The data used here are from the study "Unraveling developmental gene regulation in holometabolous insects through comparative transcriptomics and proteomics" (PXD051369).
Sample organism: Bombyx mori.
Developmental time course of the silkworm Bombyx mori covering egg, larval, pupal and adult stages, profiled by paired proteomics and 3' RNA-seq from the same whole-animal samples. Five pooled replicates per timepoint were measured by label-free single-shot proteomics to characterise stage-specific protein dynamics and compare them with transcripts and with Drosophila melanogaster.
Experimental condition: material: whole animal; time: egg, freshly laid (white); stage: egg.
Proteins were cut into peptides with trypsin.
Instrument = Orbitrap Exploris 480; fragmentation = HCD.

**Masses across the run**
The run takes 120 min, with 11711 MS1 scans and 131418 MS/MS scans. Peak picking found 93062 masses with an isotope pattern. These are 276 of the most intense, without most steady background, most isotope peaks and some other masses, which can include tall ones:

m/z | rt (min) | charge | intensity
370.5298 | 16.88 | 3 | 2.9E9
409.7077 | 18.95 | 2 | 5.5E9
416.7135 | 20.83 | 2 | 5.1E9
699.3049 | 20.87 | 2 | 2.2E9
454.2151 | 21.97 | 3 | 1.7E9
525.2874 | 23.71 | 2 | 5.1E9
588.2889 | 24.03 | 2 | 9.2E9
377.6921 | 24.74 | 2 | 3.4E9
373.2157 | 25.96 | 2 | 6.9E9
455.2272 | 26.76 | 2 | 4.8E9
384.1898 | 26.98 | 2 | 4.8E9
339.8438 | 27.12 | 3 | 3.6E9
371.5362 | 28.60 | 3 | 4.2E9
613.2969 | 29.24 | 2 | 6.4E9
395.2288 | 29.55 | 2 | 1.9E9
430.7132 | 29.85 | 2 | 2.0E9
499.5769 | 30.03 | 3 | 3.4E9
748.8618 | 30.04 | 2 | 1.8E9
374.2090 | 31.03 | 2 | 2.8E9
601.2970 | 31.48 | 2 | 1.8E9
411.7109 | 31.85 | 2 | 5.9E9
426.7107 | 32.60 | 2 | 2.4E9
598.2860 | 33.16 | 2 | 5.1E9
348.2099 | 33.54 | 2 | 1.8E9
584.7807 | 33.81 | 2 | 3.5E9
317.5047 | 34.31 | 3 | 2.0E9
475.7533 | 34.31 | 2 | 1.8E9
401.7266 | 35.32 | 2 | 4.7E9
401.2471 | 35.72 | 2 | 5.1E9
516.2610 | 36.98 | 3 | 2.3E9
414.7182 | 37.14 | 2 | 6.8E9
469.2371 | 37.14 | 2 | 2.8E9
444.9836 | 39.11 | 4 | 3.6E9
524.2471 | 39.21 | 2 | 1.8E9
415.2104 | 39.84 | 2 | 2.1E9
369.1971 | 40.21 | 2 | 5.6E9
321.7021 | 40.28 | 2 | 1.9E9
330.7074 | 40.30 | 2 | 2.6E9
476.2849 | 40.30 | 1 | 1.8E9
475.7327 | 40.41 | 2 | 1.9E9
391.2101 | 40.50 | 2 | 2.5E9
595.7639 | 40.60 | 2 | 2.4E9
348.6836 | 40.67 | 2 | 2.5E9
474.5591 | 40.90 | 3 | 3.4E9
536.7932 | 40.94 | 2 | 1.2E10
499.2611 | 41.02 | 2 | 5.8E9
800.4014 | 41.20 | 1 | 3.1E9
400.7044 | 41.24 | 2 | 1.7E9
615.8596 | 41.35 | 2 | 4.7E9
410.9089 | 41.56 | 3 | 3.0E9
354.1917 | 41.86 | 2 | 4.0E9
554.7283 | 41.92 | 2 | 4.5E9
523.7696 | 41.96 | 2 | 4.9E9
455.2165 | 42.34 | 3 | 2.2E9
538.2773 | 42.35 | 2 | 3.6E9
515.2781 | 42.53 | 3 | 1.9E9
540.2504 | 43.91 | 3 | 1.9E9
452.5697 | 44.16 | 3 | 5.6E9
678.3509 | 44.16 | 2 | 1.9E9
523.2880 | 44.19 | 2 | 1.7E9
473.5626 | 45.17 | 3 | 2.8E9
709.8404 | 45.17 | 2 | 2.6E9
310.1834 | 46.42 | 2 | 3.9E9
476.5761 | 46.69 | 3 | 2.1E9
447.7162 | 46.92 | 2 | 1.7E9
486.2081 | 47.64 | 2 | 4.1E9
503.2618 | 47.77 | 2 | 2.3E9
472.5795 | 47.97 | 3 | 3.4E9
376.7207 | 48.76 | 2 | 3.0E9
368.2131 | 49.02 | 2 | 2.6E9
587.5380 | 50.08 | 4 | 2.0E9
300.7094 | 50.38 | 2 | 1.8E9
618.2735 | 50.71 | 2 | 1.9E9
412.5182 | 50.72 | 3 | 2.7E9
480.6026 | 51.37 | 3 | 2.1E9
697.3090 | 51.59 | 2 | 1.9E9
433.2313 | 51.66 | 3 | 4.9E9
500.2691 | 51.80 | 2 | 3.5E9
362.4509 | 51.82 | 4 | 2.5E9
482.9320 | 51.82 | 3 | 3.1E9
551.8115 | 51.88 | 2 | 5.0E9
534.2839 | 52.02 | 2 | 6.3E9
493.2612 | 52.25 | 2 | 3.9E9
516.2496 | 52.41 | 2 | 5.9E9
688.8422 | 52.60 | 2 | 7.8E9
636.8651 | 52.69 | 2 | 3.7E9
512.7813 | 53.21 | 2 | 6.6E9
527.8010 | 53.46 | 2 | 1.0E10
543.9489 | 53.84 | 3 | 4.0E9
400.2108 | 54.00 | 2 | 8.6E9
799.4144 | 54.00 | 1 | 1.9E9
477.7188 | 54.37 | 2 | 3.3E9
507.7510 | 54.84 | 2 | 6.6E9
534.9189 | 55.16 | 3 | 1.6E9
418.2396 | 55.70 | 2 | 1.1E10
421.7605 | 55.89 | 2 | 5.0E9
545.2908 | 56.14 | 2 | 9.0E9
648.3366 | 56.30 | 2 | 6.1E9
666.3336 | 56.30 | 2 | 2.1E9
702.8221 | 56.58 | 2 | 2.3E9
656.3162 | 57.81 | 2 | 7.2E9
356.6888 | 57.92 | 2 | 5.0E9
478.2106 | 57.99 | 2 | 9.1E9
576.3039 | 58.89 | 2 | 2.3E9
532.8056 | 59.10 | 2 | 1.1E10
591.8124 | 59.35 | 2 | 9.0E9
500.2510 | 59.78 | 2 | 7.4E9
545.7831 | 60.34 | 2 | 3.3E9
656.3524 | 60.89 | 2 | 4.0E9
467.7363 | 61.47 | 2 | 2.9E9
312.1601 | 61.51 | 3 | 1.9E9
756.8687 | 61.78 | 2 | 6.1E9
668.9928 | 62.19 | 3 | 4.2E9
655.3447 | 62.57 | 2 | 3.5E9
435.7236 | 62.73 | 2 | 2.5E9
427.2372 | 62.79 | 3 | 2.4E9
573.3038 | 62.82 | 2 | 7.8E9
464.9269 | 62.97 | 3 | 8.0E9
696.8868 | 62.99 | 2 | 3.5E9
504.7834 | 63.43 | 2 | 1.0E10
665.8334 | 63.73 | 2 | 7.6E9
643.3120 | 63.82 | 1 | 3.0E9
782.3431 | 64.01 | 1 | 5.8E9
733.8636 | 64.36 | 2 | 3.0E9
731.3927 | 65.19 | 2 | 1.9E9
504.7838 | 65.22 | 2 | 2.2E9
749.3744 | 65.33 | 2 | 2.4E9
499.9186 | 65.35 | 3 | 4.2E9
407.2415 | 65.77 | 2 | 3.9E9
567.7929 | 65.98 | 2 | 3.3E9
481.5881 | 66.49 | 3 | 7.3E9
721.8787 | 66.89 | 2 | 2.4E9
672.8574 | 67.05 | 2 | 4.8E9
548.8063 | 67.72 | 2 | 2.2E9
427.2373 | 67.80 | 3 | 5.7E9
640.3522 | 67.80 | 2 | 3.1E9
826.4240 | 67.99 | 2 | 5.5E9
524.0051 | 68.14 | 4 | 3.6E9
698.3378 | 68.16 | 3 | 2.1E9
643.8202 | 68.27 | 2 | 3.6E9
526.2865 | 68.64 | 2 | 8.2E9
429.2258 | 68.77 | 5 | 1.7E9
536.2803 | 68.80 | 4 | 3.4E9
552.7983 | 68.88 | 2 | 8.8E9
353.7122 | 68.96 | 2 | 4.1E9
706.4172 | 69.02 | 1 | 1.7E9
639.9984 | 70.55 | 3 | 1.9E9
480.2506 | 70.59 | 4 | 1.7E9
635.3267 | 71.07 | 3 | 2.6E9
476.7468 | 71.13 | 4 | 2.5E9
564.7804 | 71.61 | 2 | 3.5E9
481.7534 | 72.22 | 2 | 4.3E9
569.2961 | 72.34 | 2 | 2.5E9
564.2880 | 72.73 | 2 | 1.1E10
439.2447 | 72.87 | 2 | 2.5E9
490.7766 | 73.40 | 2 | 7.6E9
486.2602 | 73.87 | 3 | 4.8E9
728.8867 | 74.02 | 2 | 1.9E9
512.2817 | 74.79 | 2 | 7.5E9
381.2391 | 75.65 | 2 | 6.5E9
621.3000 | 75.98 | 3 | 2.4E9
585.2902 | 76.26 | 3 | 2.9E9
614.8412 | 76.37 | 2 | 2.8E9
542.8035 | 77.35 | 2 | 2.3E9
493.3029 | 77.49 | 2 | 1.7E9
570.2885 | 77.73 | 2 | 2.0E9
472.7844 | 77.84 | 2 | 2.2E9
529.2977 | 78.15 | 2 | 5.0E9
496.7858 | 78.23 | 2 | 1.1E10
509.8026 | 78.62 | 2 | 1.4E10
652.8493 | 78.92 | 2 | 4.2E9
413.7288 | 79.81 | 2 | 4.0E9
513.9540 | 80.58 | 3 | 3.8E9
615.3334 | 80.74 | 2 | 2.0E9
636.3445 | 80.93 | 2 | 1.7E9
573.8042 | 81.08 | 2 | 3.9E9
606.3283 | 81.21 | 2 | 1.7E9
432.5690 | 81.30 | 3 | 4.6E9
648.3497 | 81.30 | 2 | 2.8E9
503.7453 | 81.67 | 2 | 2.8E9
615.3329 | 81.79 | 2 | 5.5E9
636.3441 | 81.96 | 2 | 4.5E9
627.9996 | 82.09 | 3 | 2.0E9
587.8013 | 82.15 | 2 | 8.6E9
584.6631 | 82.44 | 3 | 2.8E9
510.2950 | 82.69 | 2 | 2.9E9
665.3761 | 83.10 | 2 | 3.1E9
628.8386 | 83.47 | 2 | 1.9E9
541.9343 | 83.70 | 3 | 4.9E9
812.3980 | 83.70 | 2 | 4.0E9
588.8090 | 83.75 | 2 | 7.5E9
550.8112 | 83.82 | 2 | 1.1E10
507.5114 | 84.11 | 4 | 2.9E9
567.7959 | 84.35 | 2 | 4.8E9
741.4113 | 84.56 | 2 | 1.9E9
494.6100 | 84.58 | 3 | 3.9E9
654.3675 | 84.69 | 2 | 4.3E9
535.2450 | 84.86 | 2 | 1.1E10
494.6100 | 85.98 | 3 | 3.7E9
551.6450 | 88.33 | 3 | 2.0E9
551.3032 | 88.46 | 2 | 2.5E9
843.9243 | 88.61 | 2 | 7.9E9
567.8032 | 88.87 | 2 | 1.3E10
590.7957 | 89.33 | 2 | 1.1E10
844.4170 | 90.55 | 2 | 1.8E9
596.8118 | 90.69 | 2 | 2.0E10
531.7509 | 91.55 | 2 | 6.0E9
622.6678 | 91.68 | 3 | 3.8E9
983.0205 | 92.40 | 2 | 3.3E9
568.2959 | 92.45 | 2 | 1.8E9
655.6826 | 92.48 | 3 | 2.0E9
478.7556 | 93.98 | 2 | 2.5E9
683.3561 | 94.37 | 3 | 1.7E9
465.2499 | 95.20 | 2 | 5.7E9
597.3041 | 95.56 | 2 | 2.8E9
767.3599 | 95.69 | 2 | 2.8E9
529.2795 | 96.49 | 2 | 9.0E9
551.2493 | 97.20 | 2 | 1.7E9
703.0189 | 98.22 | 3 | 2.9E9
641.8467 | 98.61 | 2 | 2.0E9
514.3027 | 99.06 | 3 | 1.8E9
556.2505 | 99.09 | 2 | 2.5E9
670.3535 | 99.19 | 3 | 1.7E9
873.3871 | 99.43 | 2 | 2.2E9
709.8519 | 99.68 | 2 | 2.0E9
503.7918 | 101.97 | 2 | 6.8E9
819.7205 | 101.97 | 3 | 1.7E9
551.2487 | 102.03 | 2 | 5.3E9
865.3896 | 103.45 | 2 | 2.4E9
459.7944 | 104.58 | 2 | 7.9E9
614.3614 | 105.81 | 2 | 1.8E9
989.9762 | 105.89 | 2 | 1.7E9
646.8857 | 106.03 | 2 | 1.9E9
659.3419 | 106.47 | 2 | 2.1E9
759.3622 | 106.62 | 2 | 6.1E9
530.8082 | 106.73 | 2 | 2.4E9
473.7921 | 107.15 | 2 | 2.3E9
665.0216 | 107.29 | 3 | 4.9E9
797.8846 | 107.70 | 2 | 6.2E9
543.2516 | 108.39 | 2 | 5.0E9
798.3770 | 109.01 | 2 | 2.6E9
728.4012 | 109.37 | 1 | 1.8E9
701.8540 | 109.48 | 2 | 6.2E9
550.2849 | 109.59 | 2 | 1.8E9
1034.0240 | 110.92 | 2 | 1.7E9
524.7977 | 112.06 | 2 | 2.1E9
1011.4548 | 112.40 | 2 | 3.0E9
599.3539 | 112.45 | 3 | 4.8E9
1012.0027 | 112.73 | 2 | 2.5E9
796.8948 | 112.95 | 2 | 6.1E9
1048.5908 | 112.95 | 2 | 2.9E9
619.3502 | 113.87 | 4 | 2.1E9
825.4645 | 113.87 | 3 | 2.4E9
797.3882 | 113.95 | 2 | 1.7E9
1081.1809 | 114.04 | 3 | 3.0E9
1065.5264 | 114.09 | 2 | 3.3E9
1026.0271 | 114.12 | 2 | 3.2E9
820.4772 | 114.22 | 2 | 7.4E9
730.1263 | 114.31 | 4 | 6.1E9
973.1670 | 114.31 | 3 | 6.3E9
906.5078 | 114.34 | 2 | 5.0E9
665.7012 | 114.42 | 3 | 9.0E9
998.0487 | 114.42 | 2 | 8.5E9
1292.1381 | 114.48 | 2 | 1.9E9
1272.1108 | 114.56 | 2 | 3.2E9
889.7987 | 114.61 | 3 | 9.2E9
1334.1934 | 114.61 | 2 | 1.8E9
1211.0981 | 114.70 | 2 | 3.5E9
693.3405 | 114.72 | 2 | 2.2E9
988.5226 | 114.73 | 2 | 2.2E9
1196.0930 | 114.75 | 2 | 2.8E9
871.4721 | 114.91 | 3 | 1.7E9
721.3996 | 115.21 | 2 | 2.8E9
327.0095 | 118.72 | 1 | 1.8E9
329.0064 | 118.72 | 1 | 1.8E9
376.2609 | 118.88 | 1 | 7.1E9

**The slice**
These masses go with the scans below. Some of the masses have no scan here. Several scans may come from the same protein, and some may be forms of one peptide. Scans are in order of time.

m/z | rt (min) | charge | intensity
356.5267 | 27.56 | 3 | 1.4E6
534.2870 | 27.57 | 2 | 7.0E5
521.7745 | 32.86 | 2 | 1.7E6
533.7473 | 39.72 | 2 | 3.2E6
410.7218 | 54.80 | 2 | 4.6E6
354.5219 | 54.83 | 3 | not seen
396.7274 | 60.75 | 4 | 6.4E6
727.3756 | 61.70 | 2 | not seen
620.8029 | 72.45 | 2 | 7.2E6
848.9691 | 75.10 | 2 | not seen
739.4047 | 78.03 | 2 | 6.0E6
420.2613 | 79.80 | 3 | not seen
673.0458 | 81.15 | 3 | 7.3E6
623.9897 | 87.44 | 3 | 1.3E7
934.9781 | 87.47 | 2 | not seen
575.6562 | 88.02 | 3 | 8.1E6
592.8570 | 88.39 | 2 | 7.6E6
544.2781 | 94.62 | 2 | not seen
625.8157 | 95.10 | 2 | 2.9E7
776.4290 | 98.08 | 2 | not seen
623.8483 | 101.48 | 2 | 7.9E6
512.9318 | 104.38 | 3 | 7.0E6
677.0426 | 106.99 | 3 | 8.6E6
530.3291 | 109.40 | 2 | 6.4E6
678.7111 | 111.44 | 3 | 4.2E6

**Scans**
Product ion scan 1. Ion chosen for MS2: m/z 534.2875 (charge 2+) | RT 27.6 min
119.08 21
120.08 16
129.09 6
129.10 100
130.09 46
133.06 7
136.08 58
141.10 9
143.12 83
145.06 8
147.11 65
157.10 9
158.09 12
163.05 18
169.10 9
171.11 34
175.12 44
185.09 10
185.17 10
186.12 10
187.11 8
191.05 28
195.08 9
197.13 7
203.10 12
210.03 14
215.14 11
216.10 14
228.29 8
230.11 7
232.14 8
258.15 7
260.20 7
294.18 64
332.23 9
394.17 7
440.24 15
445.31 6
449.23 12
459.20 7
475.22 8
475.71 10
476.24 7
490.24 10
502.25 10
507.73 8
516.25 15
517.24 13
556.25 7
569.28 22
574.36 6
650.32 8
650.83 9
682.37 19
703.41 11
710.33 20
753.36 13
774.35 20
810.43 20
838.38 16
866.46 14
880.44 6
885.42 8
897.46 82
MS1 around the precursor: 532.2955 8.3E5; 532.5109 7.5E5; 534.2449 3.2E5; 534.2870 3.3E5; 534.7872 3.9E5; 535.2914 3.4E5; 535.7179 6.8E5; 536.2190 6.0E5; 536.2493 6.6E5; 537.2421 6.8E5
Proposed peptide: AVSGALEQHR (high)
From: Trifunctional purine biosynthetic protein adenosine-3 (A0A8R1WJ54)
Fragment annotation: 143.12 -> a2 | 158.09 -> y1-NH3 | 171.11 -> b2 | 175.12 -> y1 | 216.10 -> SGA internal | 258.15 -> b3 | 440.24 -> y3 | 449.23 -> y8^2+ | 569.28 -> y4 | 682.37 -> y5 | 810.43 -> y7 | 880.44 -> y8-NH3 | 897.46 -> y8

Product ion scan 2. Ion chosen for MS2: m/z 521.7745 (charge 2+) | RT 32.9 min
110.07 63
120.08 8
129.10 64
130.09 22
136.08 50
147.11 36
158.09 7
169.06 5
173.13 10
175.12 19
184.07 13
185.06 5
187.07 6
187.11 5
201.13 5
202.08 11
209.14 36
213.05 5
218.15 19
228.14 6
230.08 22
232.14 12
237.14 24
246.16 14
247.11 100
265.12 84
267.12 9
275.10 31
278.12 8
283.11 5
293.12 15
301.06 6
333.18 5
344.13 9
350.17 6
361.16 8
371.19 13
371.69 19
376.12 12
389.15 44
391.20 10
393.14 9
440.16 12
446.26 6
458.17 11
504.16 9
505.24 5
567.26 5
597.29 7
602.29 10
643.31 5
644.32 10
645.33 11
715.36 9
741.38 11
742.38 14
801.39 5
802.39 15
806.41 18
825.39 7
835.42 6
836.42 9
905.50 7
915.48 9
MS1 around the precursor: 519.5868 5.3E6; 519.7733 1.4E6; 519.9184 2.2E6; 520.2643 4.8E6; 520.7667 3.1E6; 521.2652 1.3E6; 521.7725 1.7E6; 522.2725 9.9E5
Proposed peptide: HVMTQIDAK (high)
From: Tyrosine-protein phosphatase non-receptor type 23 (A0A8R2HT77)
Fragment annotation: 110.07 -> Imm-H | 129.10 -> y1-H2O | 130.09 -> y1-NH3 | 147.11 -> y1 | 201.13 -> y2-NH3 | 209.14 -> a2 | 218.15 -> y2 | 237.14 -> b2 | 333.18 -> y3 | 350.17 -> b3-H2O | 361.16 -> MTQ internal | 446.26 -> y4 | 597.29 -> b5 | 806.41 -> y7 | 825.39 -> b7

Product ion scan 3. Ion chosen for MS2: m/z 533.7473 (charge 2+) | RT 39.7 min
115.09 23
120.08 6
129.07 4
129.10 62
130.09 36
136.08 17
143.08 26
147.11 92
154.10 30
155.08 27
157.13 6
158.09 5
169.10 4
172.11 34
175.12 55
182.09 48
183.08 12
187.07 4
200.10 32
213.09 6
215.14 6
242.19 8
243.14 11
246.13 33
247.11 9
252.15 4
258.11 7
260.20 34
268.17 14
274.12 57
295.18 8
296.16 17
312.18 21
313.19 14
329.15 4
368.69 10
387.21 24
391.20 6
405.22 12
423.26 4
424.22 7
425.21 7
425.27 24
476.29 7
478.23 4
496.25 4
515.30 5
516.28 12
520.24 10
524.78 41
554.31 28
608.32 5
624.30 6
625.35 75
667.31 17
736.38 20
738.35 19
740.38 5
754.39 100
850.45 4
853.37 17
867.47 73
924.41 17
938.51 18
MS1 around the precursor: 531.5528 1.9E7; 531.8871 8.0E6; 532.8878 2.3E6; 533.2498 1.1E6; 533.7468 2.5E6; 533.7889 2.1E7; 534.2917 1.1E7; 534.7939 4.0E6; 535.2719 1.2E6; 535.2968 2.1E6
Proposed peptide: AAADAFESER (high)
From: Protein cueball (A0A8R2QZ92)
Fragment annotation: 115.09 -> a2 | 120.08 -> Imm-F | 143.08 -> b2 | 158.09 -> y1-NH3 | 175.12 -> y1 | 329.15 -> b4 | 391.20 -> y3 | 520.24 -> y4 | 667.31 -> y5 | 738.35 -> y6 | 853.37 -> y7 | 924.41 -> y8
Probable co-eluting peptide: QAIEAEIHR [z=2] - 200.10 -> b2 | 312.18 -> y2 | 313.19 -> b3 | 425.27 -> y3 | 554.31 -> y4 | 625.35 -> y5 | 754.39 -> y6 | 867.47 -> y7 | 938.51 -> y8

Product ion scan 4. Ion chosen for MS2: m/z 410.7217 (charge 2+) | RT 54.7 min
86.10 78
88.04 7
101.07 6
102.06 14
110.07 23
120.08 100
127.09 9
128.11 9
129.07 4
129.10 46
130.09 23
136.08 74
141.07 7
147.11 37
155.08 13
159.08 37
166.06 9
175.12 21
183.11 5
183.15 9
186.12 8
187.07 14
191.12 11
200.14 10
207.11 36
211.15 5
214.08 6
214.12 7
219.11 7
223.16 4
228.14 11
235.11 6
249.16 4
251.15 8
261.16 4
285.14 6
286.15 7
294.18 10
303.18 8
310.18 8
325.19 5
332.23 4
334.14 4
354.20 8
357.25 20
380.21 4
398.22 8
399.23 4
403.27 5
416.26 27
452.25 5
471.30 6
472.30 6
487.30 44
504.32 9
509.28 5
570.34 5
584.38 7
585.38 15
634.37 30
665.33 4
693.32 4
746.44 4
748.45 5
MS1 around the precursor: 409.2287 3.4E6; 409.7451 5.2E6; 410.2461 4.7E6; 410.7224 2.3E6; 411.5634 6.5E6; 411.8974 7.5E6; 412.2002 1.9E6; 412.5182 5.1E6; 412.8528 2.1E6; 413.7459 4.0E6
Proposed peptide: DAFALQR (high)
From: Trifunctional purine biosynthetic protein adenosine-3 (A0A8R1WJ54)
Fragment annotation: 86.10 -> Imm-L/I | 88.04 -> a1 | 101.07 -> Imm-Q | 120.08 -> Imm-F | 159.08 -> a2 | 175.12 -> y1 | 187.07 -> b2 | 191.12 -> AF-CO internal | 219.11 -> AF internal | 286.15 -> y2-NH3 | 303.18 -> y2 | 334.14 -> b3 | 399.23 -> y3-NH3 | 416.26 -> y3 | 487.30 -> y4 | 634.37 -> y5

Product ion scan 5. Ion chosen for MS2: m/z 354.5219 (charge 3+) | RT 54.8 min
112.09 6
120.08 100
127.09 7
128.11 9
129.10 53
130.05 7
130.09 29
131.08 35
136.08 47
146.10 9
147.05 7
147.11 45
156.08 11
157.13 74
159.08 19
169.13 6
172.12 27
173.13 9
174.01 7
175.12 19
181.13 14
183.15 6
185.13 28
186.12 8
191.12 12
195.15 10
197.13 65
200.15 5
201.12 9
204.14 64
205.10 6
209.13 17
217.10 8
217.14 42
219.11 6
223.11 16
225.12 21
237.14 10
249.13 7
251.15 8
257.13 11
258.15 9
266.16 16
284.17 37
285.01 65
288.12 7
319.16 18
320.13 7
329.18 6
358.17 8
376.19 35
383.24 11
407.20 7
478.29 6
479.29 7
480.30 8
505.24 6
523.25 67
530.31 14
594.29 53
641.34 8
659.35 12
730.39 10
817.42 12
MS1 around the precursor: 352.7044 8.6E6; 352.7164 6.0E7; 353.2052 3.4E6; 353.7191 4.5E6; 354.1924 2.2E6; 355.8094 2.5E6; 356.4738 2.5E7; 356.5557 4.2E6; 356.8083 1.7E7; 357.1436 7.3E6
Proposed peptide: MLSAEFVHK (high)
From: Trifunctional purine biosynthetic protein adenosine-3 (A0A8R1WJ54)
Fragment annotation: 120.08 -> Imm-F | 129.10 -> y1-H2O | 130.09 -> y1-NH3 | 147.11 -> y1 | 217.14 -> a2 | 266.16 -> y2-H2O | 284.17 -> y2 | 288.12 -> SAE internal | 383.24 -> y3 | 530.31 -> y4 | 641.34 -> y5-H2O | 659.35 -> y5 | 730.39 -> y6 | 817.42 -> y7

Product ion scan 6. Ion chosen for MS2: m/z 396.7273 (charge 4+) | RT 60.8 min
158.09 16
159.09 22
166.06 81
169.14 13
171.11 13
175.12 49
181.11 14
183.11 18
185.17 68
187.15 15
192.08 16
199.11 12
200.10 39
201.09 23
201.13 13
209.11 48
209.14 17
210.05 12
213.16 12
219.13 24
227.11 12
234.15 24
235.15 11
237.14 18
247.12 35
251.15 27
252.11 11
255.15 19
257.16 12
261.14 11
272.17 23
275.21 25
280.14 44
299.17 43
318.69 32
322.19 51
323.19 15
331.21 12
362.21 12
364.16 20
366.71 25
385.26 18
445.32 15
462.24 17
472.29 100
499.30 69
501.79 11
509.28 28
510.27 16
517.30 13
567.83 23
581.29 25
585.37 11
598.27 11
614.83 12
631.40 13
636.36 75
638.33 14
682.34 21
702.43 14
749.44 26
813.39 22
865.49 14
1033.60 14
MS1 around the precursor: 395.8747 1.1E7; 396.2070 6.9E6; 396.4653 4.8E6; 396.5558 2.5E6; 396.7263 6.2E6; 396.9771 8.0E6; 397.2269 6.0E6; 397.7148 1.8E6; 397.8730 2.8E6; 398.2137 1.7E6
Proposed peptide: AAAHVTGGGLLHNLPR (high)
From: Trifunctional purine biosynthetic protein adenosine-3 (A0A8R1WJ54)
Fragment annotation: 158.09 -> y1-NH3 | 175.12 -> y1 | 255.15 -> y2-NH3 | 272.17 -> y2 | 280.14 -> AAH internal | 318.69 -> y5^2+ | 366.71 -> y6-NH3^2+ | 385.26 -> y3 | 499.30 -> y4 | 517.30 -> y10^2+ | 567.83 -> y11^2+ | 636.36 -> y5 | 749.44 -> y6 | 1033.60 -> y10

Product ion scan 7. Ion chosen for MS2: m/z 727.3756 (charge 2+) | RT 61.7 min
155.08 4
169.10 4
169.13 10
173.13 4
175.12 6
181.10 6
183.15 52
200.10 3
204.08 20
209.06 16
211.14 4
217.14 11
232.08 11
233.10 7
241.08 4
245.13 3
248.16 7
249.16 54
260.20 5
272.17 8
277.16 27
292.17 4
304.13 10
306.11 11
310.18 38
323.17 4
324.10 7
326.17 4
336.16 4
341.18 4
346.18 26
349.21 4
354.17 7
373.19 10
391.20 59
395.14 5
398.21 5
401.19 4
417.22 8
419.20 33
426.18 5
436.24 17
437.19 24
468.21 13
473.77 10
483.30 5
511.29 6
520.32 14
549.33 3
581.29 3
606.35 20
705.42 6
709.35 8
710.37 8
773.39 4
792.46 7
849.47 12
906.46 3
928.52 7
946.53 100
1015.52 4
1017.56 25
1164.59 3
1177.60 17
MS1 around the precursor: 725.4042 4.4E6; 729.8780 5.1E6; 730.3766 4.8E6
Proposed peptide: IYC(cam)APGSVGISTTK (high)
From: Trifunctional purine biosynthetic protein adenosine-3 (A0A8R1WJ54)
Fragment annotation: 155.08 -> PG internal | 169.10 -> AP internal | 204.08 -> C(cam)A-CO internal | 232.08 -> C(cam)A internal | 248.16 -> y2 | 249.16 -> a2 | 277.16 -> b2 | 324.10 -> YC(cam) internal | 341.18 -> PGSV internal | 349.21 -> y3 | 395.14 -> YC(cam)A internal | 398.21 -> PGSVG internal | 436.24 -> y4 | 437.19 -> b3 | 473.77 -> y10^2+ | 511.29 -> PGSVGI internal | 549.33 -> y5 | 606.35 -> y6 | 705.42 -> y7 | 792.46 -> y8 | 849.47 -> y9 | 928.52 -> y10-H2O | 946.53 -> y10 | 1017.56 -> y11 | 1177.60 -> y12

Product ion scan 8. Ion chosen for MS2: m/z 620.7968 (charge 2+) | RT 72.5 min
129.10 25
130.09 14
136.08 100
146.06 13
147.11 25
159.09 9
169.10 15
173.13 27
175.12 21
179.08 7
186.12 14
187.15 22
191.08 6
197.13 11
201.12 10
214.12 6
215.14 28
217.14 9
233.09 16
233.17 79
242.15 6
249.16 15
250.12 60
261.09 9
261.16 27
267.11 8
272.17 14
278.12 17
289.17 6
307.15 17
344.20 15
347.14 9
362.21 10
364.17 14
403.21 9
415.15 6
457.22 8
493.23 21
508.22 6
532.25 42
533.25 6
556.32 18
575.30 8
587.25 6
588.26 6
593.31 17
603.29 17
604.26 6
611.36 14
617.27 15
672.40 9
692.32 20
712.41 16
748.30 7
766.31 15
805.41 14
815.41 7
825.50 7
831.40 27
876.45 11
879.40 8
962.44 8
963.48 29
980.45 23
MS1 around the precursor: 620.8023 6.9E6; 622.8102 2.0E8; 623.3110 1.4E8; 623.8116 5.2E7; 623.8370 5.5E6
Proposed peptide: NYSALAQWC(cam)K (high)
From: Trifunctional purine biosynthetic protein adenosine-3 (A0A8R1WJ54)
Fragment annotation: 129.10 -> y1-H2O | 130.09 -> y1-NH3 | 136.08 -> Imm-Y | 147.11 -> y1 | 159.09 -> Imm-W | 250.12 -> a2 | 261.09 -> b2-NH3 | 278.12 -> b2 | 307.15 -> y2 | 347.14 -> b3-H2O | 403.21 -> y6^2+ | 493.23 -> y3 | 604.26 -> y4-NH3 | 692.32 -> y5 | 805.41 -> y6 | 876.45 -> y7 | 963.48 -> y8

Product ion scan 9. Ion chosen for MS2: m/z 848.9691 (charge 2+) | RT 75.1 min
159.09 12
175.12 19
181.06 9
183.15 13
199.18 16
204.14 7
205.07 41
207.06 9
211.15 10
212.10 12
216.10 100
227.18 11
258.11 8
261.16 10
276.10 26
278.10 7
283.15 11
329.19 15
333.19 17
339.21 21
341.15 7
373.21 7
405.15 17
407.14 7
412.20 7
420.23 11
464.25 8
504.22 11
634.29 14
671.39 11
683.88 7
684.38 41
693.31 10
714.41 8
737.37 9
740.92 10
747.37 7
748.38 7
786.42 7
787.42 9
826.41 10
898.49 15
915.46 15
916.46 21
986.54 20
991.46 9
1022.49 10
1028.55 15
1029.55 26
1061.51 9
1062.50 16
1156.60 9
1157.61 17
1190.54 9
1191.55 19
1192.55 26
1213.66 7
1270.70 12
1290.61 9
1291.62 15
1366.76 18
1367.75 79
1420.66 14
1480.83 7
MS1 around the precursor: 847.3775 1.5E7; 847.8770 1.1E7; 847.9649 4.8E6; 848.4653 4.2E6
Proposed peptide: ILEQNLGAQENIINK (fairly high)
From: Tyrosine-protein phosphatase non-receptor type 23 (A0A8R2HT77)
Fragment annotation: 199.18 -> a2 | 227.18 -> b2 | 261.16 -> y2 | 986.54 -> y9 | 1213.66 -> y11
Probable co-eluting peptide: M(ox)GAEVEADQLGDEWK [z=2] - 205.07 -> b2 | 276.10 -> b3 | 333.19 -> y2 | 405.15 -> b4 | 634.29 -> y5 | 1190.54 -> y10

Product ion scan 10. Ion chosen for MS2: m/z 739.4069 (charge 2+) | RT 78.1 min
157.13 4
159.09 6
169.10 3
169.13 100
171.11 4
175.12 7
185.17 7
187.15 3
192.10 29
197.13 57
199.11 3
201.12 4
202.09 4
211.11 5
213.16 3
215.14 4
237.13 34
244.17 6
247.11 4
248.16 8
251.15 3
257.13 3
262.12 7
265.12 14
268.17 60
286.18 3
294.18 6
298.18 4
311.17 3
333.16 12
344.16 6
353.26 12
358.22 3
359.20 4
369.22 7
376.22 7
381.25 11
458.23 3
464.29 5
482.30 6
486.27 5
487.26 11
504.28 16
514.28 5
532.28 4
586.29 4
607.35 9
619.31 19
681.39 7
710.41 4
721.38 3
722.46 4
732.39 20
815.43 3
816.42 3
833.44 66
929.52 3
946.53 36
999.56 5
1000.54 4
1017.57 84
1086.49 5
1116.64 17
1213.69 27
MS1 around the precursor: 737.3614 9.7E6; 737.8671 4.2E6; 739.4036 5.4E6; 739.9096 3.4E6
Proposed peptide: YTPVAITLDQQTK (fairly high)
From: Protein cueball (A0A8R2QZ92)
Fragment annotation: 169.13 -> PV-CO internal | 171.11 -> VA internal | 187.15 -> IT-CO internal | 197.13 -> PV internal | 199.11 -> TP internal | 215.14 -> IT internal | 237.13 -> a2 | 247.11 -> b2-H2O | 248.16 -> y2 | 257.13 -> QQ internal | 265.12 -> b2 | 268.17 -> PVA internal | 286.18 -> AIT internal | 298.18 -> TPV internal | 344.16 -> b3-H2O | 359.20 -> y3-NH3 | 369.22 -> TPVA internal | 376.22 -> y3 | 381.25 -> PVAI internal | 458.23 -> TLDQ internal | 482.30 -> PVAIT internal | 486.27 -> y4-H2O | 487.26 -> y4-NH3 | 504.28 -> y4 | 532.28 -> b5 | 607.35 -> y11^2+ | 619.31 -> y5 | 732.39 -> y6 | 815.43 -> y7-H2O | 816.42 -> y7-NH3 | 833.44 -> y7 | 946.53 -> y8 | 999.56 -> y9-H2O | 1000.54 -> y9-NH3 | 1017.57 -> y9 | 1116.64 -> y10 | 1213.69 -> y11

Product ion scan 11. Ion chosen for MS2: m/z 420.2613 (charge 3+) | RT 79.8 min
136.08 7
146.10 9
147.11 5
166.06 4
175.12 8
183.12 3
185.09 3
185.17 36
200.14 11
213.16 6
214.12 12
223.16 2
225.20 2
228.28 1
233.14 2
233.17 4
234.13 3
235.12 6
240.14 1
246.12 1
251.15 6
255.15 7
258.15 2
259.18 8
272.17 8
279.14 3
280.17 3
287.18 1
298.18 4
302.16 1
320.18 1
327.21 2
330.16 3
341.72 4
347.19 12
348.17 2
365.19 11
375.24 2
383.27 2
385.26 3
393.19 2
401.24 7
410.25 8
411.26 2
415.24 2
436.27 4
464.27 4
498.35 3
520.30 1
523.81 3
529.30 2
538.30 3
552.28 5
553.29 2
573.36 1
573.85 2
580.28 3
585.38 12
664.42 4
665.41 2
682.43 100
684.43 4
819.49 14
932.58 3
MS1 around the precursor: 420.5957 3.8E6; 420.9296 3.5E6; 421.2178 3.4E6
Proposed peptide: LVNIHPSLLPR (high)
From: Trifunctional purine biosynthetic protein adenosine-3 (A0A8R1WJ54)
Fragment annotation: 175.12 -> y1 | 185.09 -> PS internal | 185.17 -> a2 | 213.16 -> b2 | 214.12 -> VN internal | 223.16 -> IH-CO internal | 235.12 -> HP internal | 251.15 -> IH internal | 255.15 -> y2-NH3 | 272.17 -> y2 | 280.17 -> PSL-H2O internal | 298.18 -> PSL internal | 327.21 -> b3 | 341.72 -> y6^2+ | 365.19 -> NIH internal | 385.26 -> y3 | 401.24 -> y7-H2O^2+ | 410.25 -> y7^2+ | 411.26 -> PSLL internal | 464.27 -> VNIH internal | 498.35 -> y4 | 523.81 -> y9^2+ | 585.38 -> y5 | 664.42 -> y6-H2O | 682.43 -> y6 | 819.49 -> y7 | 932.58 -> y8

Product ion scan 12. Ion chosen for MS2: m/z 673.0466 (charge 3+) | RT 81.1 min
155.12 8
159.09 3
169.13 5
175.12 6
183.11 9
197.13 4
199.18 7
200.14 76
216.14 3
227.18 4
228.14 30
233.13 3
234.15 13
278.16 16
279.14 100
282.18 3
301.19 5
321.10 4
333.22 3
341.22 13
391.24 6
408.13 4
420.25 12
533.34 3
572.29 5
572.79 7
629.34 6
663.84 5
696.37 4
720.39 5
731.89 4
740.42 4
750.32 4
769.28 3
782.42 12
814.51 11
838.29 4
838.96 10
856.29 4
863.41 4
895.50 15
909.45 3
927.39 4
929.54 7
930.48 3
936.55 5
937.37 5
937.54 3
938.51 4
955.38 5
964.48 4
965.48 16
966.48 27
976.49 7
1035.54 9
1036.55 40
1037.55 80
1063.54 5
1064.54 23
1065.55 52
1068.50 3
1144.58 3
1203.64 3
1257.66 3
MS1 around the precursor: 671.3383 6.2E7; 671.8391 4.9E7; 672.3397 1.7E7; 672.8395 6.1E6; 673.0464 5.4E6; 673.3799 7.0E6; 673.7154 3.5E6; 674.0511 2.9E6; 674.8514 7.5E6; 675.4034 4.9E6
Proposed peptide: NILLTASTHHDPIAISVSK (high)
From: Protein cueball (A0A8R2QZ92)
Fragment annotation: 200.14 -> a2 | 216.14 -> y2-H2O | 228.14 -> b2 | 234.15 -> y2 | 282.18 -> PIA internal | 333.22 -> y3 | 341.22 -> b3 | 420.25 -> y4 | 696.37 -> y13^2+ | 731.89 -> y14^2+ | 782.42 -> y15^2+ | 814.51 -> y8 | 838.96 -> y16^2+ | 895.50 -> y17^2+ | 929.54 -> y9

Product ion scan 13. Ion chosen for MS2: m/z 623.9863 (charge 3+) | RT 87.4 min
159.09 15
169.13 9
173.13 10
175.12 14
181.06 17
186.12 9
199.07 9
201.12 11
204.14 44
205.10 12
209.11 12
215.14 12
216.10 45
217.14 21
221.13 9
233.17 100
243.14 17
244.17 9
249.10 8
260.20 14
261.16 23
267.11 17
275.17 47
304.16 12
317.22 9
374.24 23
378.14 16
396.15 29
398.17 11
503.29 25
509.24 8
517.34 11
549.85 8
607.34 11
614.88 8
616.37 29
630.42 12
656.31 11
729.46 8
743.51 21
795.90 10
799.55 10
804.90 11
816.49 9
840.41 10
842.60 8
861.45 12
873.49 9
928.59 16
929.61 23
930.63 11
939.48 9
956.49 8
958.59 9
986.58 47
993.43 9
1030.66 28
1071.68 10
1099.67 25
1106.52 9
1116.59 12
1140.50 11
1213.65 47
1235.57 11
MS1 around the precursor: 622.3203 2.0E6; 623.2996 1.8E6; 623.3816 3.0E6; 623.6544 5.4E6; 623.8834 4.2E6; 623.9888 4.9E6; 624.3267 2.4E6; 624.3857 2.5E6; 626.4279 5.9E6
Proposed peptide: FLEEHPGGADSLLEVAGK picked at isotope +1 (high)
From: Cytochrome b5 (A0A8R2HNH8)
Fragment annotation: 173.13 -> SL-CO internal | 186.12 -> y2-H2O | 201.12 -> SL internal | 204.14 -> y2 | 215.14 -> LE-CO internal | 233.17 -> a2 | 243.14 -> LE internal | 249.10 -> EH-H2O internal | 261.16 -> b2 | 267.11 -> EH internal | 275.17 -> y3 | 374.24 -> y4 | 378.14 -> EEH-H2O internal | 396.15 -> EEH internal | 398.17 -> PGGAD internal | 503.29 -> y5 | 509.24 -> LEEH internal | 616.37 -> y6 | 656.31 -> b5 | 729.46 -> y7 | 795.90 -> y16-H2O^2+ | 804.90 -> y16^2+ | 816.49 -> y8 | 861.45 -> y17^2+ | 1116.59 -> y12 | 1140.50 -> b11 | 1213.65 -> y13 | 1235.57 -> b12-H2O

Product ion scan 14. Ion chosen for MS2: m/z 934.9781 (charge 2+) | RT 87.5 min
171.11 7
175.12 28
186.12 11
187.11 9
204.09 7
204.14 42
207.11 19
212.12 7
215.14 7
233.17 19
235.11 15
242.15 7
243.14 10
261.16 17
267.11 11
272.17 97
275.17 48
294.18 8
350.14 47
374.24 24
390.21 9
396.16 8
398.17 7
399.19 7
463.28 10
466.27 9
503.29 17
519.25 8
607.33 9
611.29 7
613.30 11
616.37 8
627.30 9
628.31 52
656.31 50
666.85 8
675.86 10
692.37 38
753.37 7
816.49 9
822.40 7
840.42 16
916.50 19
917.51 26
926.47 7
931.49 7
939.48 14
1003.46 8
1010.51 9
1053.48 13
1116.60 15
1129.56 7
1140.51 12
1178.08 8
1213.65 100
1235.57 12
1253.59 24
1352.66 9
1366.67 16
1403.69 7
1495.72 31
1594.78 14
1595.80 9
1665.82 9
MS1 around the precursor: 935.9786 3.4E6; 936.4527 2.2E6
Proposed peptide: FLEEHPGGADSLLEVAGK (high)
From: Cytochrome b5 (A0A8R2HNH8)
Fragment annotation: 171.11 -> VA internal | 186.12 -> y2-H2O | 187.11 -> y2-NH3 | 204.14 -> y2 | 215.14 -> LE-CO internal | 233.17 -> a2 | 243.14 -> LE internal | 261.16 -> b2 | 267.11 -> EH internal | 275.17 -> y3 | 374.24 -> y4 | 390.21 -> b3 | 396.16 -> EEH internal | 398.17 -> PGGAD internal | 466.27 -> y9^2+ | 503.29 -> y5 | 519.25 -> b4 | 607.33 -> y13^2+ | 616.37 -> y6 | 627.30 -> b12^2+ | 628.31 -> a5 | 656.31 -> b5 | 666.85 -> y14-H2O^2+ | 675.86 -> y14^2+ | 753.37 -> b6 | 816.49 -> y8 | 926.47 -> precursor-NH3^2+ | 1053.48 -> b10 | 1116.60 -> y12 | 1140.51 -> b11 | 1213.65 -> y13 | 1235.57 -> b12-H2O | 1253.59 -> b12 | 1366.67 -> b13 | 1495.72 -> b14 | 1594.78 -> b15 | 1665.82 -> b16

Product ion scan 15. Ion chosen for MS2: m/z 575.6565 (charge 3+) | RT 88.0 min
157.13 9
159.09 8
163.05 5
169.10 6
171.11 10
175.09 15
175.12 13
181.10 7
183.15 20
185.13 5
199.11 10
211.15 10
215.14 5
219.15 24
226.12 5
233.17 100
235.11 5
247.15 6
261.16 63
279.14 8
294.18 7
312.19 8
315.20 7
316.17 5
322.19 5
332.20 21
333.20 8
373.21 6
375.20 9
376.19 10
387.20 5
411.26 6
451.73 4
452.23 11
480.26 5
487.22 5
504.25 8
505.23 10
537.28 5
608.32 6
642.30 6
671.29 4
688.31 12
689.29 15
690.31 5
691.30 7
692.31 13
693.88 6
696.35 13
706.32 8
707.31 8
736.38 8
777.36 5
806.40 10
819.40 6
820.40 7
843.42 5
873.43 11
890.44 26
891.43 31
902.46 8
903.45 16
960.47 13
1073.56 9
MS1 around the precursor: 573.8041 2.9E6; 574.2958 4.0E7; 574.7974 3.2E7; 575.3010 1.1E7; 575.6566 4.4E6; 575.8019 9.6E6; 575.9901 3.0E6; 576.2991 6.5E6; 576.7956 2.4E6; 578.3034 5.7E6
Proposed peptide: AGIPTLVLSHQQFASR (fairly high)
From: Trifunctional purine biosynthetic protein adenosine-3 (A0A8R1WJ54)
Fragment annotation: 175.12 -> y1 | 316.17 -> y3-NH3 | 333.20 -> y3 | 480.26 -> y4 | 537.28 -> y9^2+ | 608.32 -> y5 | 693.88 -> y12^2+ | 736.38 -> y6 | 873.43 -> y7 | 960.47 -> y8 | 1073.56 -> y9

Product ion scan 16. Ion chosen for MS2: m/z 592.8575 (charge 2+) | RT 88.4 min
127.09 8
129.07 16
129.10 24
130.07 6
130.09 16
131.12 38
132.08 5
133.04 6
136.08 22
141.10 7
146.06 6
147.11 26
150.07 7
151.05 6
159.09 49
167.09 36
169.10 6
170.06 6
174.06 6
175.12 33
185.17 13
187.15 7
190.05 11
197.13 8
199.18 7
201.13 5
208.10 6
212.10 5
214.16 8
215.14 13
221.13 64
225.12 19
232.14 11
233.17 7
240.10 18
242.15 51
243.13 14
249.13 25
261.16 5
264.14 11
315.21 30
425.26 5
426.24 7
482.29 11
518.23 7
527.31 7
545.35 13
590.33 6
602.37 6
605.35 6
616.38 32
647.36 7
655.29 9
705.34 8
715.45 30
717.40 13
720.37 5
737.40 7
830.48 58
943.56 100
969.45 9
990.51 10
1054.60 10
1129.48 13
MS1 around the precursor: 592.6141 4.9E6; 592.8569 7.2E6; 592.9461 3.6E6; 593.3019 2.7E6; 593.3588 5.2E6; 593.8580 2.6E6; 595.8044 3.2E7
Proposed peptide: LQLDVATAVVR (high)
From: Trifunctional purine biosynthetic protein adenosine-3 (A0A8R1WJ54)
Fragment annotation: 175.12 -> y1 | 214.16 -> a2 | 225.12 -> b2-NH3 | 242.15 -> b2 | 527.31 -> y10-H2O^2+ | 545.35 -> y5 | 616.38 -> y6 | 715.45 -> y7 | 830.48 -> y8 | 943.56 -> y9 | 1054.60 -> y10-NH3

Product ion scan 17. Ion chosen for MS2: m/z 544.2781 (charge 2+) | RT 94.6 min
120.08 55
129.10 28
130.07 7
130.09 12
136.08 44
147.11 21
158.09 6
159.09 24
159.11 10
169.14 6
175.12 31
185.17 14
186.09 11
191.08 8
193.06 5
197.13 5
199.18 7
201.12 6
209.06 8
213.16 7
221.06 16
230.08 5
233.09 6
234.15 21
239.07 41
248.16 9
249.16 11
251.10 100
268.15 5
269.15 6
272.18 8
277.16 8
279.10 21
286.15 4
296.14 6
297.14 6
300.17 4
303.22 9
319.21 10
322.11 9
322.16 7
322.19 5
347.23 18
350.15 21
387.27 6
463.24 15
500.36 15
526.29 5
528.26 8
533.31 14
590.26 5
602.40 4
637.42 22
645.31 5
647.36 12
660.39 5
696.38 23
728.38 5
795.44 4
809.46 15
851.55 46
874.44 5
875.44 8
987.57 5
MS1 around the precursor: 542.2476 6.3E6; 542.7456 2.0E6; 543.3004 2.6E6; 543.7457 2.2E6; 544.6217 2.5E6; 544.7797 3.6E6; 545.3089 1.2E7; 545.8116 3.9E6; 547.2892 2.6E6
Proposed peptide: DYIYWISK (high)
From: Protein cueball (A0A8R2QZ92)
Fragment annotation: 129.10 -> y1-H2O | 130.09 -> y1-NH3 | 136.08 -> Imm-Y | 147.11 -> y1 | 159.09 -> Imm-W | 234.15 -> y2 | 251.10 -> a2 | 279.10 -> b2 | 347.23 -> y3 | 463.24 -> IYW internal | 533.31 -> y4 | 696.38 -> y5 | 809.46 -> y6

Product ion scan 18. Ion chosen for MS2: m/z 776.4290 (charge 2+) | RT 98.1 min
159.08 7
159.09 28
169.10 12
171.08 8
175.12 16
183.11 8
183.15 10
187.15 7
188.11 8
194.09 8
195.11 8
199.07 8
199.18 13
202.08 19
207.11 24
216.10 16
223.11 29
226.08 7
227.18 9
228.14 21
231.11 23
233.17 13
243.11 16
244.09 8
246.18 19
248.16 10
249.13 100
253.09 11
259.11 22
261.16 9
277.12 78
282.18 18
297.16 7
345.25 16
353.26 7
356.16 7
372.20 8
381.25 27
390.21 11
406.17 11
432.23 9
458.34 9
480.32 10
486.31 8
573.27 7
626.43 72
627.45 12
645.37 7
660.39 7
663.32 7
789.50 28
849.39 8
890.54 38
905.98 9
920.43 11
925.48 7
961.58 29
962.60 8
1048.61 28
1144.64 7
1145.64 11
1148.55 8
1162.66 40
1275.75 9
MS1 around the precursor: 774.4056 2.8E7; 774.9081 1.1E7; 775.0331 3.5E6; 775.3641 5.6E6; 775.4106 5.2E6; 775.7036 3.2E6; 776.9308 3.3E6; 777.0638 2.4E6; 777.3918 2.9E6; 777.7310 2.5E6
Proposed peptide: EFINSATYPALVVK (high)
From: Trifunctional purine biosynthetic protein adenosine-3 (A0A8R1WJ54)
Fragment annotation: 159.08 -> SA internal | 169.10 -> PA internal | 202.08 -> NS internal | 228.14 -> IN internal | 233.17 -> FI-CO internal | 246.18 -> y2 | 249.13 -> a2 | 259.11 -> b2-H2O | 261.16 -> FI internal | 277.12 -> b2 | 282.18 -> PAL internal | 345.25 -> y3 | 372.20 -> b3-H2O | 381.25 -> PALV internal | 390.21 -> b3 | 458.34 -> y4 | 480.32 -> PALVV internal | 573.27 -> b5-H2O | 626.43 -> y6 | 789.50 -> y7 | 890.54 -> y8 | 961.58 -> y9 | 1048.61 -> y10 | 1144.64 -> y11-H2O | 1145.64 -> y11-NH3 | 1162.66 -> y11 | 1275.75 -> y12

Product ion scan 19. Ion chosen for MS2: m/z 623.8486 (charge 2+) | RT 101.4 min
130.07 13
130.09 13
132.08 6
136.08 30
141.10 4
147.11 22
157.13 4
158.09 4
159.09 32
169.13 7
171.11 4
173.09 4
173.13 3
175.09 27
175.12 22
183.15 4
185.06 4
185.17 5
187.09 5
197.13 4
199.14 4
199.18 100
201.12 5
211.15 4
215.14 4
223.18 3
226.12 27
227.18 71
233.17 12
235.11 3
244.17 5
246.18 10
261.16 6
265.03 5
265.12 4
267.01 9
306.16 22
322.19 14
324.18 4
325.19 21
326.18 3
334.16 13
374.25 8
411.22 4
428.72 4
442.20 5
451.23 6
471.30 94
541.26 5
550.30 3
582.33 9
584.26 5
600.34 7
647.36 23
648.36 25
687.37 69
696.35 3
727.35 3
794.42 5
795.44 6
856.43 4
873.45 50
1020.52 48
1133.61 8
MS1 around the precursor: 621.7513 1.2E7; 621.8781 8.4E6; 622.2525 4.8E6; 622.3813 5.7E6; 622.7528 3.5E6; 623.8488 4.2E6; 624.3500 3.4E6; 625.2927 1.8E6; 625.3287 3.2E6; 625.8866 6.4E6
Proposed peptide: ILFWSEPQVK (high)
From: Protein cueball (A0A8R2QZ92)
Fragment annotation: 130.09 -> y1-NH3 | 147.11 -> y1 | 159.09 -> Imm-W | 199.18 -> a2 | 226.12 -> PQ internal | 227.18 -> b2 | 233.17 -> LF-CO internal | 246.18 -> y2 | 261.16 -> LF internal | 306.16 -> FW-CO internal | 325.19 -> PQV internal | 334.16 -> FW internal | 374.25 -> b3 | 428.72 -> y7-NH3^2+ | 442.20 -> SEPQ internal | 471.30 -> y4 | 582.33 -> y5-H2O | 600.34 -> y5 | 647.36 -> b5 | 687.37 -> y6 | 856.43 -> y7-NH3 | 873.45 -> b7 | 1020.52 -> y8 | 1133.61 -> y9

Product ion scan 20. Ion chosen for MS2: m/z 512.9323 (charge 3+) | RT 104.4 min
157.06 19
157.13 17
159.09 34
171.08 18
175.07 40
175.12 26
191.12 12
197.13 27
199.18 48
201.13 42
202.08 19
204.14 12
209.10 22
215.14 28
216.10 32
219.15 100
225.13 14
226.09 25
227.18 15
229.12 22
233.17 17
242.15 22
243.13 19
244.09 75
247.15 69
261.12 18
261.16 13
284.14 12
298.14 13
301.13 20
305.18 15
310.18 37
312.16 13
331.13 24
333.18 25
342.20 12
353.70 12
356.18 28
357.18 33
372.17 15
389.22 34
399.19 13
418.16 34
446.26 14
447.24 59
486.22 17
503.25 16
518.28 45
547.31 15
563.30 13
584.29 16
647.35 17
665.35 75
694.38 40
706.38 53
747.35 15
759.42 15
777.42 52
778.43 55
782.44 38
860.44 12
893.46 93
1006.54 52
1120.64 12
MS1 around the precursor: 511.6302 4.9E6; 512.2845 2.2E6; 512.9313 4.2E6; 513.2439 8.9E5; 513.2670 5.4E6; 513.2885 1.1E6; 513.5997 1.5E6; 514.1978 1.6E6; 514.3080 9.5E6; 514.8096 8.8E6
Proposed peptide: SSNEIIDIFAHYK (high)
From: Protein cueball (A0A8R2QZ92)
Fragment annotation: 157.06 -> b2-H2O | 175.07 -> b2 | 261.12 -> a3 | 310.18 -> y2 | 331.13 -> SNE internal | 333.18 -> y5^2+ | 342.20 -> IID internal | 356.18 -> FAH internal | 357.18 -> NEI internal | 372.17 -> AHY internal | 418.16 -> b4 | 447.24 -> y3 | 518.28 -> y4 | 665.35 -> y5 | 778.43 -> y6 | 893.46 -> y7 | 1006.54 -> y8

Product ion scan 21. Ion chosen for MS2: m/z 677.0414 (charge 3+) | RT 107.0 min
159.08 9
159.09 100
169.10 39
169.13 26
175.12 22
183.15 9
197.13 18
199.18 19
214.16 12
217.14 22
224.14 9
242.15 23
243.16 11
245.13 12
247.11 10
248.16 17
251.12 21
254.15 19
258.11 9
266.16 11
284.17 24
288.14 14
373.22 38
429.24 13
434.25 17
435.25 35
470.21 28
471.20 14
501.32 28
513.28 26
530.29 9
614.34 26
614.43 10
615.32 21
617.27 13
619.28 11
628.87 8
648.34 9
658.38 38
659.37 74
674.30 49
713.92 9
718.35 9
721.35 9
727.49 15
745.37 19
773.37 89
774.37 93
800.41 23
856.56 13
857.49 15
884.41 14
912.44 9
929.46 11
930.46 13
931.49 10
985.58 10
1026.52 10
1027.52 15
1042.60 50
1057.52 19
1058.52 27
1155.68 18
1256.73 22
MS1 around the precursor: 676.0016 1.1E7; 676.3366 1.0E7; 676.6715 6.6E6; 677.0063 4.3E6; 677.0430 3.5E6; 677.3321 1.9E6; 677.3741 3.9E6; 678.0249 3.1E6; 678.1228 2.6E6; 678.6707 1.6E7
Proposed peptide: APFSAEGLTLGEELIKPTR (high)
From: Trifunctional purine biosynthetic protein adenosine-3 (A0A8R1WJ54)
Fragment annotation: 169.10 -> b2 | 175.12 -> y1 | 258.11 -> AEG internal | 373.22 -> y3 | 501.32 -> y4 | 628.87 -> y11^2+ | 713.92 -> y13^2+ | 727.49 -> y6 | 985.58 -> y8 | 1042.60 -> y9 | 1155.68 -> y10 | 1256.73 -> y11

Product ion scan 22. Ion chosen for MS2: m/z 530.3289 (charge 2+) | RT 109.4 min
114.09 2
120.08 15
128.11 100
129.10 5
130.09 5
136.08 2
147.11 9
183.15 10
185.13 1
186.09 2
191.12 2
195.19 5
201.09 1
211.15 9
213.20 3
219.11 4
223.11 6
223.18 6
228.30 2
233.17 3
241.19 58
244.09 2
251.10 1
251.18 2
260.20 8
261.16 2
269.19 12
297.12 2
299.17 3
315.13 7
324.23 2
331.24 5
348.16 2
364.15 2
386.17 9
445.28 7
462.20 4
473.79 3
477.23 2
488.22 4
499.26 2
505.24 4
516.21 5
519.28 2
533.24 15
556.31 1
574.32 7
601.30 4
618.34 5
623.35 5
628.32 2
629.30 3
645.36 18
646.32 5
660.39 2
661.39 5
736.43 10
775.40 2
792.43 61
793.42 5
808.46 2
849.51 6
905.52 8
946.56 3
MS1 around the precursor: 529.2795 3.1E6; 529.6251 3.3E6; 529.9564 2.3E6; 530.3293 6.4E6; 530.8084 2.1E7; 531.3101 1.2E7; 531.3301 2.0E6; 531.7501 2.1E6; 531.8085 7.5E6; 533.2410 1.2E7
Proposed peptide: IPLISFELK (high)
From: Tyrosine-protein phosphatase non-receptor type 23 (A0A8R2HT77)
Fragment annotation: 120.08 -> Imm-F | 129.10 -> y1-H2O | 130.09 -> y1-NH3 | 147.11 -> y1 | 183.15 -> a2 | 211.15 -> b2 | 260.20 -> y2 | 324.23 -> b3 | 473.79 -> y8^2+ | 519.28 -> y4-NH3 | 623.35 -> y5 | 736.43 -> y6 | 849.51 -> y7 | 946.56 -> y8

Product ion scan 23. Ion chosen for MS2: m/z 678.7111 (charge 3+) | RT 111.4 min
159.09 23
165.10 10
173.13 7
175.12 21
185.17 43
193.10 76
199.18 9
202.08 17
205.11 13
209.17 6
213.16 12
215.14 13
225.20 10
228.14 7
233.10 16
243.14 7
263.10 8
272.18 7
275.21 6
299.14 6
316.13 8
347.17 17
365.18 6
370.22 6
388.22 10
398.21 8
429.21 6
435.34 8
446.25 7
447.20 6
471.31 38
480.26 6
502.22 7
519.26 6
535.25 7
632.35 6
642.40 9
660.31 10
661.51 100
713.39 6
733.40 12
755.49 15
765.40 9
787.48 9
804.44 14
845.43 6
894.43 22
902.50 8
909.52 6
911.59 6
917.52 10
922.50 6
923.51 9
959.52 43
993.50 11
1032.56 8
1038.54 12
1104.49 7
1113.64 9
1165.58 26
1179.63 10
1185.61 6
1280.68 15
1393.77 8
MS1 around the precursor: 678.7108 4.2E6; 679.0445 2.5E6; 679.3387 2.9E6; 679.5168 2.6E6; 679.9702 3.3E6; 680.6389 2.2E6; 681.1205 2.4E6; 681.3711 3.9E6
Proposed peptide: LVNSNILTFDLAFDPAKR (high)
From: Protein cueball (A0A8R2QZ92)
Fragment annotation: 175.12 -> y1 | 185.17 -> a2 | 213.16 -> b2 | 316.13 -> NSN internal | 471.31 -> y4 | 733.40 -> y6 | 804.44 -> y7 | 917.52 -> y8 | 1032.56 -> y9 | 1179.63 -> y10 | 1280.68 -> y11 | 1393.77 -> y12

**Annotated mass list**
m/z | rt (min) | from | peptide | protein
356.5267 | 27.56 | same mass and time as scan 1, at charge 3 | AVSGALEQHR | Trifunctional purine biosynthetic protein adenosine-3 (A0A8R1WJ54)
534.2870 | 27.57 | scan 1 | AVSGALEQHR | Trifunctional purine biosynthetic protein adenosine-3 (A0A8R1WJ54)
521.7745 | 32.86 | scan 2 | HVMTQIDAK | Tyrosine-protein phosphatase non-receptor type 23 (A0A8R2HT77)
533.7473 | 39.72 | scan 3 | AAADAFESER | Protein cueball (A0A8R2QZ92)
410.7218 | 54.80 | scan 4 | DAFALQR | Trifunctional purine biosynthetic protein adenosine-3 (A0A8R1WJ54)
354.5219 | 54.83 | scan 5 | MLSAEFVHK | Trifunctional purine biosynthetic protein adenosine-3 (A0A8R1WJ54)
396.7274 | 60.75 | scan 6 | AAAHVTGGGLLHNLPR | Trifunctional purine biosynthetic protein adenosine-3 (A0A8R1WJ54)
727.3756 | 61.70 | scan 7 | IYC(cam)APGSVGISTTK | Trifunctional purine biosynthetic protein adenosine-3 (A0A8R1WJ54)
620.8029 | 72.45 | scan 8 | NYSALAQWC(cam)K | Trifunctional purine biosynthetic protein adenosine-3 (A0A8R1WJ54)
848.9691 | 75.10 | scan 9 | ILEQNLGAQENIINK | Tyrosine-protein phosphatase non-receptor type 23 (A0A8R2HT77)
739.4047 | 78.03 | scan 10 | YTPVAITLDQQTK | Protein cueball (A0A8R2QZ92)
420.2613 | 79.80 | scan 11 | LVNIHPSLLPR | Trifunctional purine biosynthetic protein adenosine-3 (A0A8R1WJ54)
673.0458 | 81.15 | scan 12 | NILLTASTHHDPIAISVSK | Protein cueball (A0A8R2QZ92)
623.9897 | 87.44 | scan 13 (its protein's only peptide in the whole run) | FLEEHPGGADSLLEVAGK picked at isotope +1 | Cytochrome b5 (A0A8R2HNH8) (rests on one peptide)
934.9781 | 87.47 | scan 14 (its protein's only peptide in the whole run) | FLEEHPGGADSLLEVAGK | Cytochrome b5 (A0A8R2HNH8) (rests on one peptide)
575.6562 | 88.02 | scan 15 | AGIPTLVLSHQQFASR | Trifunctional purine biosynthetic protein adenosine-3 (A0A8R1WJ54)
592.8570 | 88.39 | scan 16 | LQLDVATAVVR | Trifunctional purine biosynthetic protein adenosine-3 (A0A8R1WJ54)
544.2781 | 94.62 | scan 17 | DYIYWISK | Protein cueball (A0A8R2QZ92)
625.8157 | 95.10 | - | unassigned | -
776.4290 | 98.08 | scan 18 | EFINSATYPALVVK | Trifunctional purine biosynthetic protein adenosine-3 (A0A8R1WJ54)
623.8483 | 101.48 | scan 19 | ILFWSEPQVK | Protein cueball (A0A8R2QZ92)
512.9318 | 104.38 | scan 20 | SSNEIIDIFAHYK | Protein cueball (A0A8R2QZ92)
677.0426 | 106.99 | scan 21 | APFSAEGLTLGEELIKPTR | Trifunctional purine biosynthetic protein adenosine-3 (A0A8R1WJ54)
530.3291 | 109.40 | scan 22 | IPLISFELK | Tyrosine-protein phosphatase non-receptor type 23 (A0A8R2HT77)
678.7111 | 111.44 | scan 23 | LVNSNILTFDLAFDPAKR | Protein cueball (A0A8R2QZ92)

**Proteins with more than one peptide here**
- Scans 1, 4, 5, 6, 7, 8, 11, 15, 16, 18 and 21: 11 peptides of Trifunctional purine biosynthetic protein adenosine-3 (A0A8R1WJ54). These scans cover residues 31-44, 55-64, 136-149, 545-555, 1009-1027, 1044-1059, 1202-1208, 1212-1227, 1233-1242, 1254-1262 and 1267-1277 of its 1364 residues.
- Scans 2, 9 and 22: 3 peptides of Tyrosine-protein phosphatase non-receptor type 23 (A0A8R2HT77). These scans cover residues 7-15, 390-398 and 616-630 of its 1775 residues.
- Scans 3, 10, 12, 17, 19, 20 and 23: 7 peptides of Protein cueball (A0A8R2QZ92). These scans cover residues 85-112, 182-194, 219-245, 270-282 and 465-474 of its 594 residues.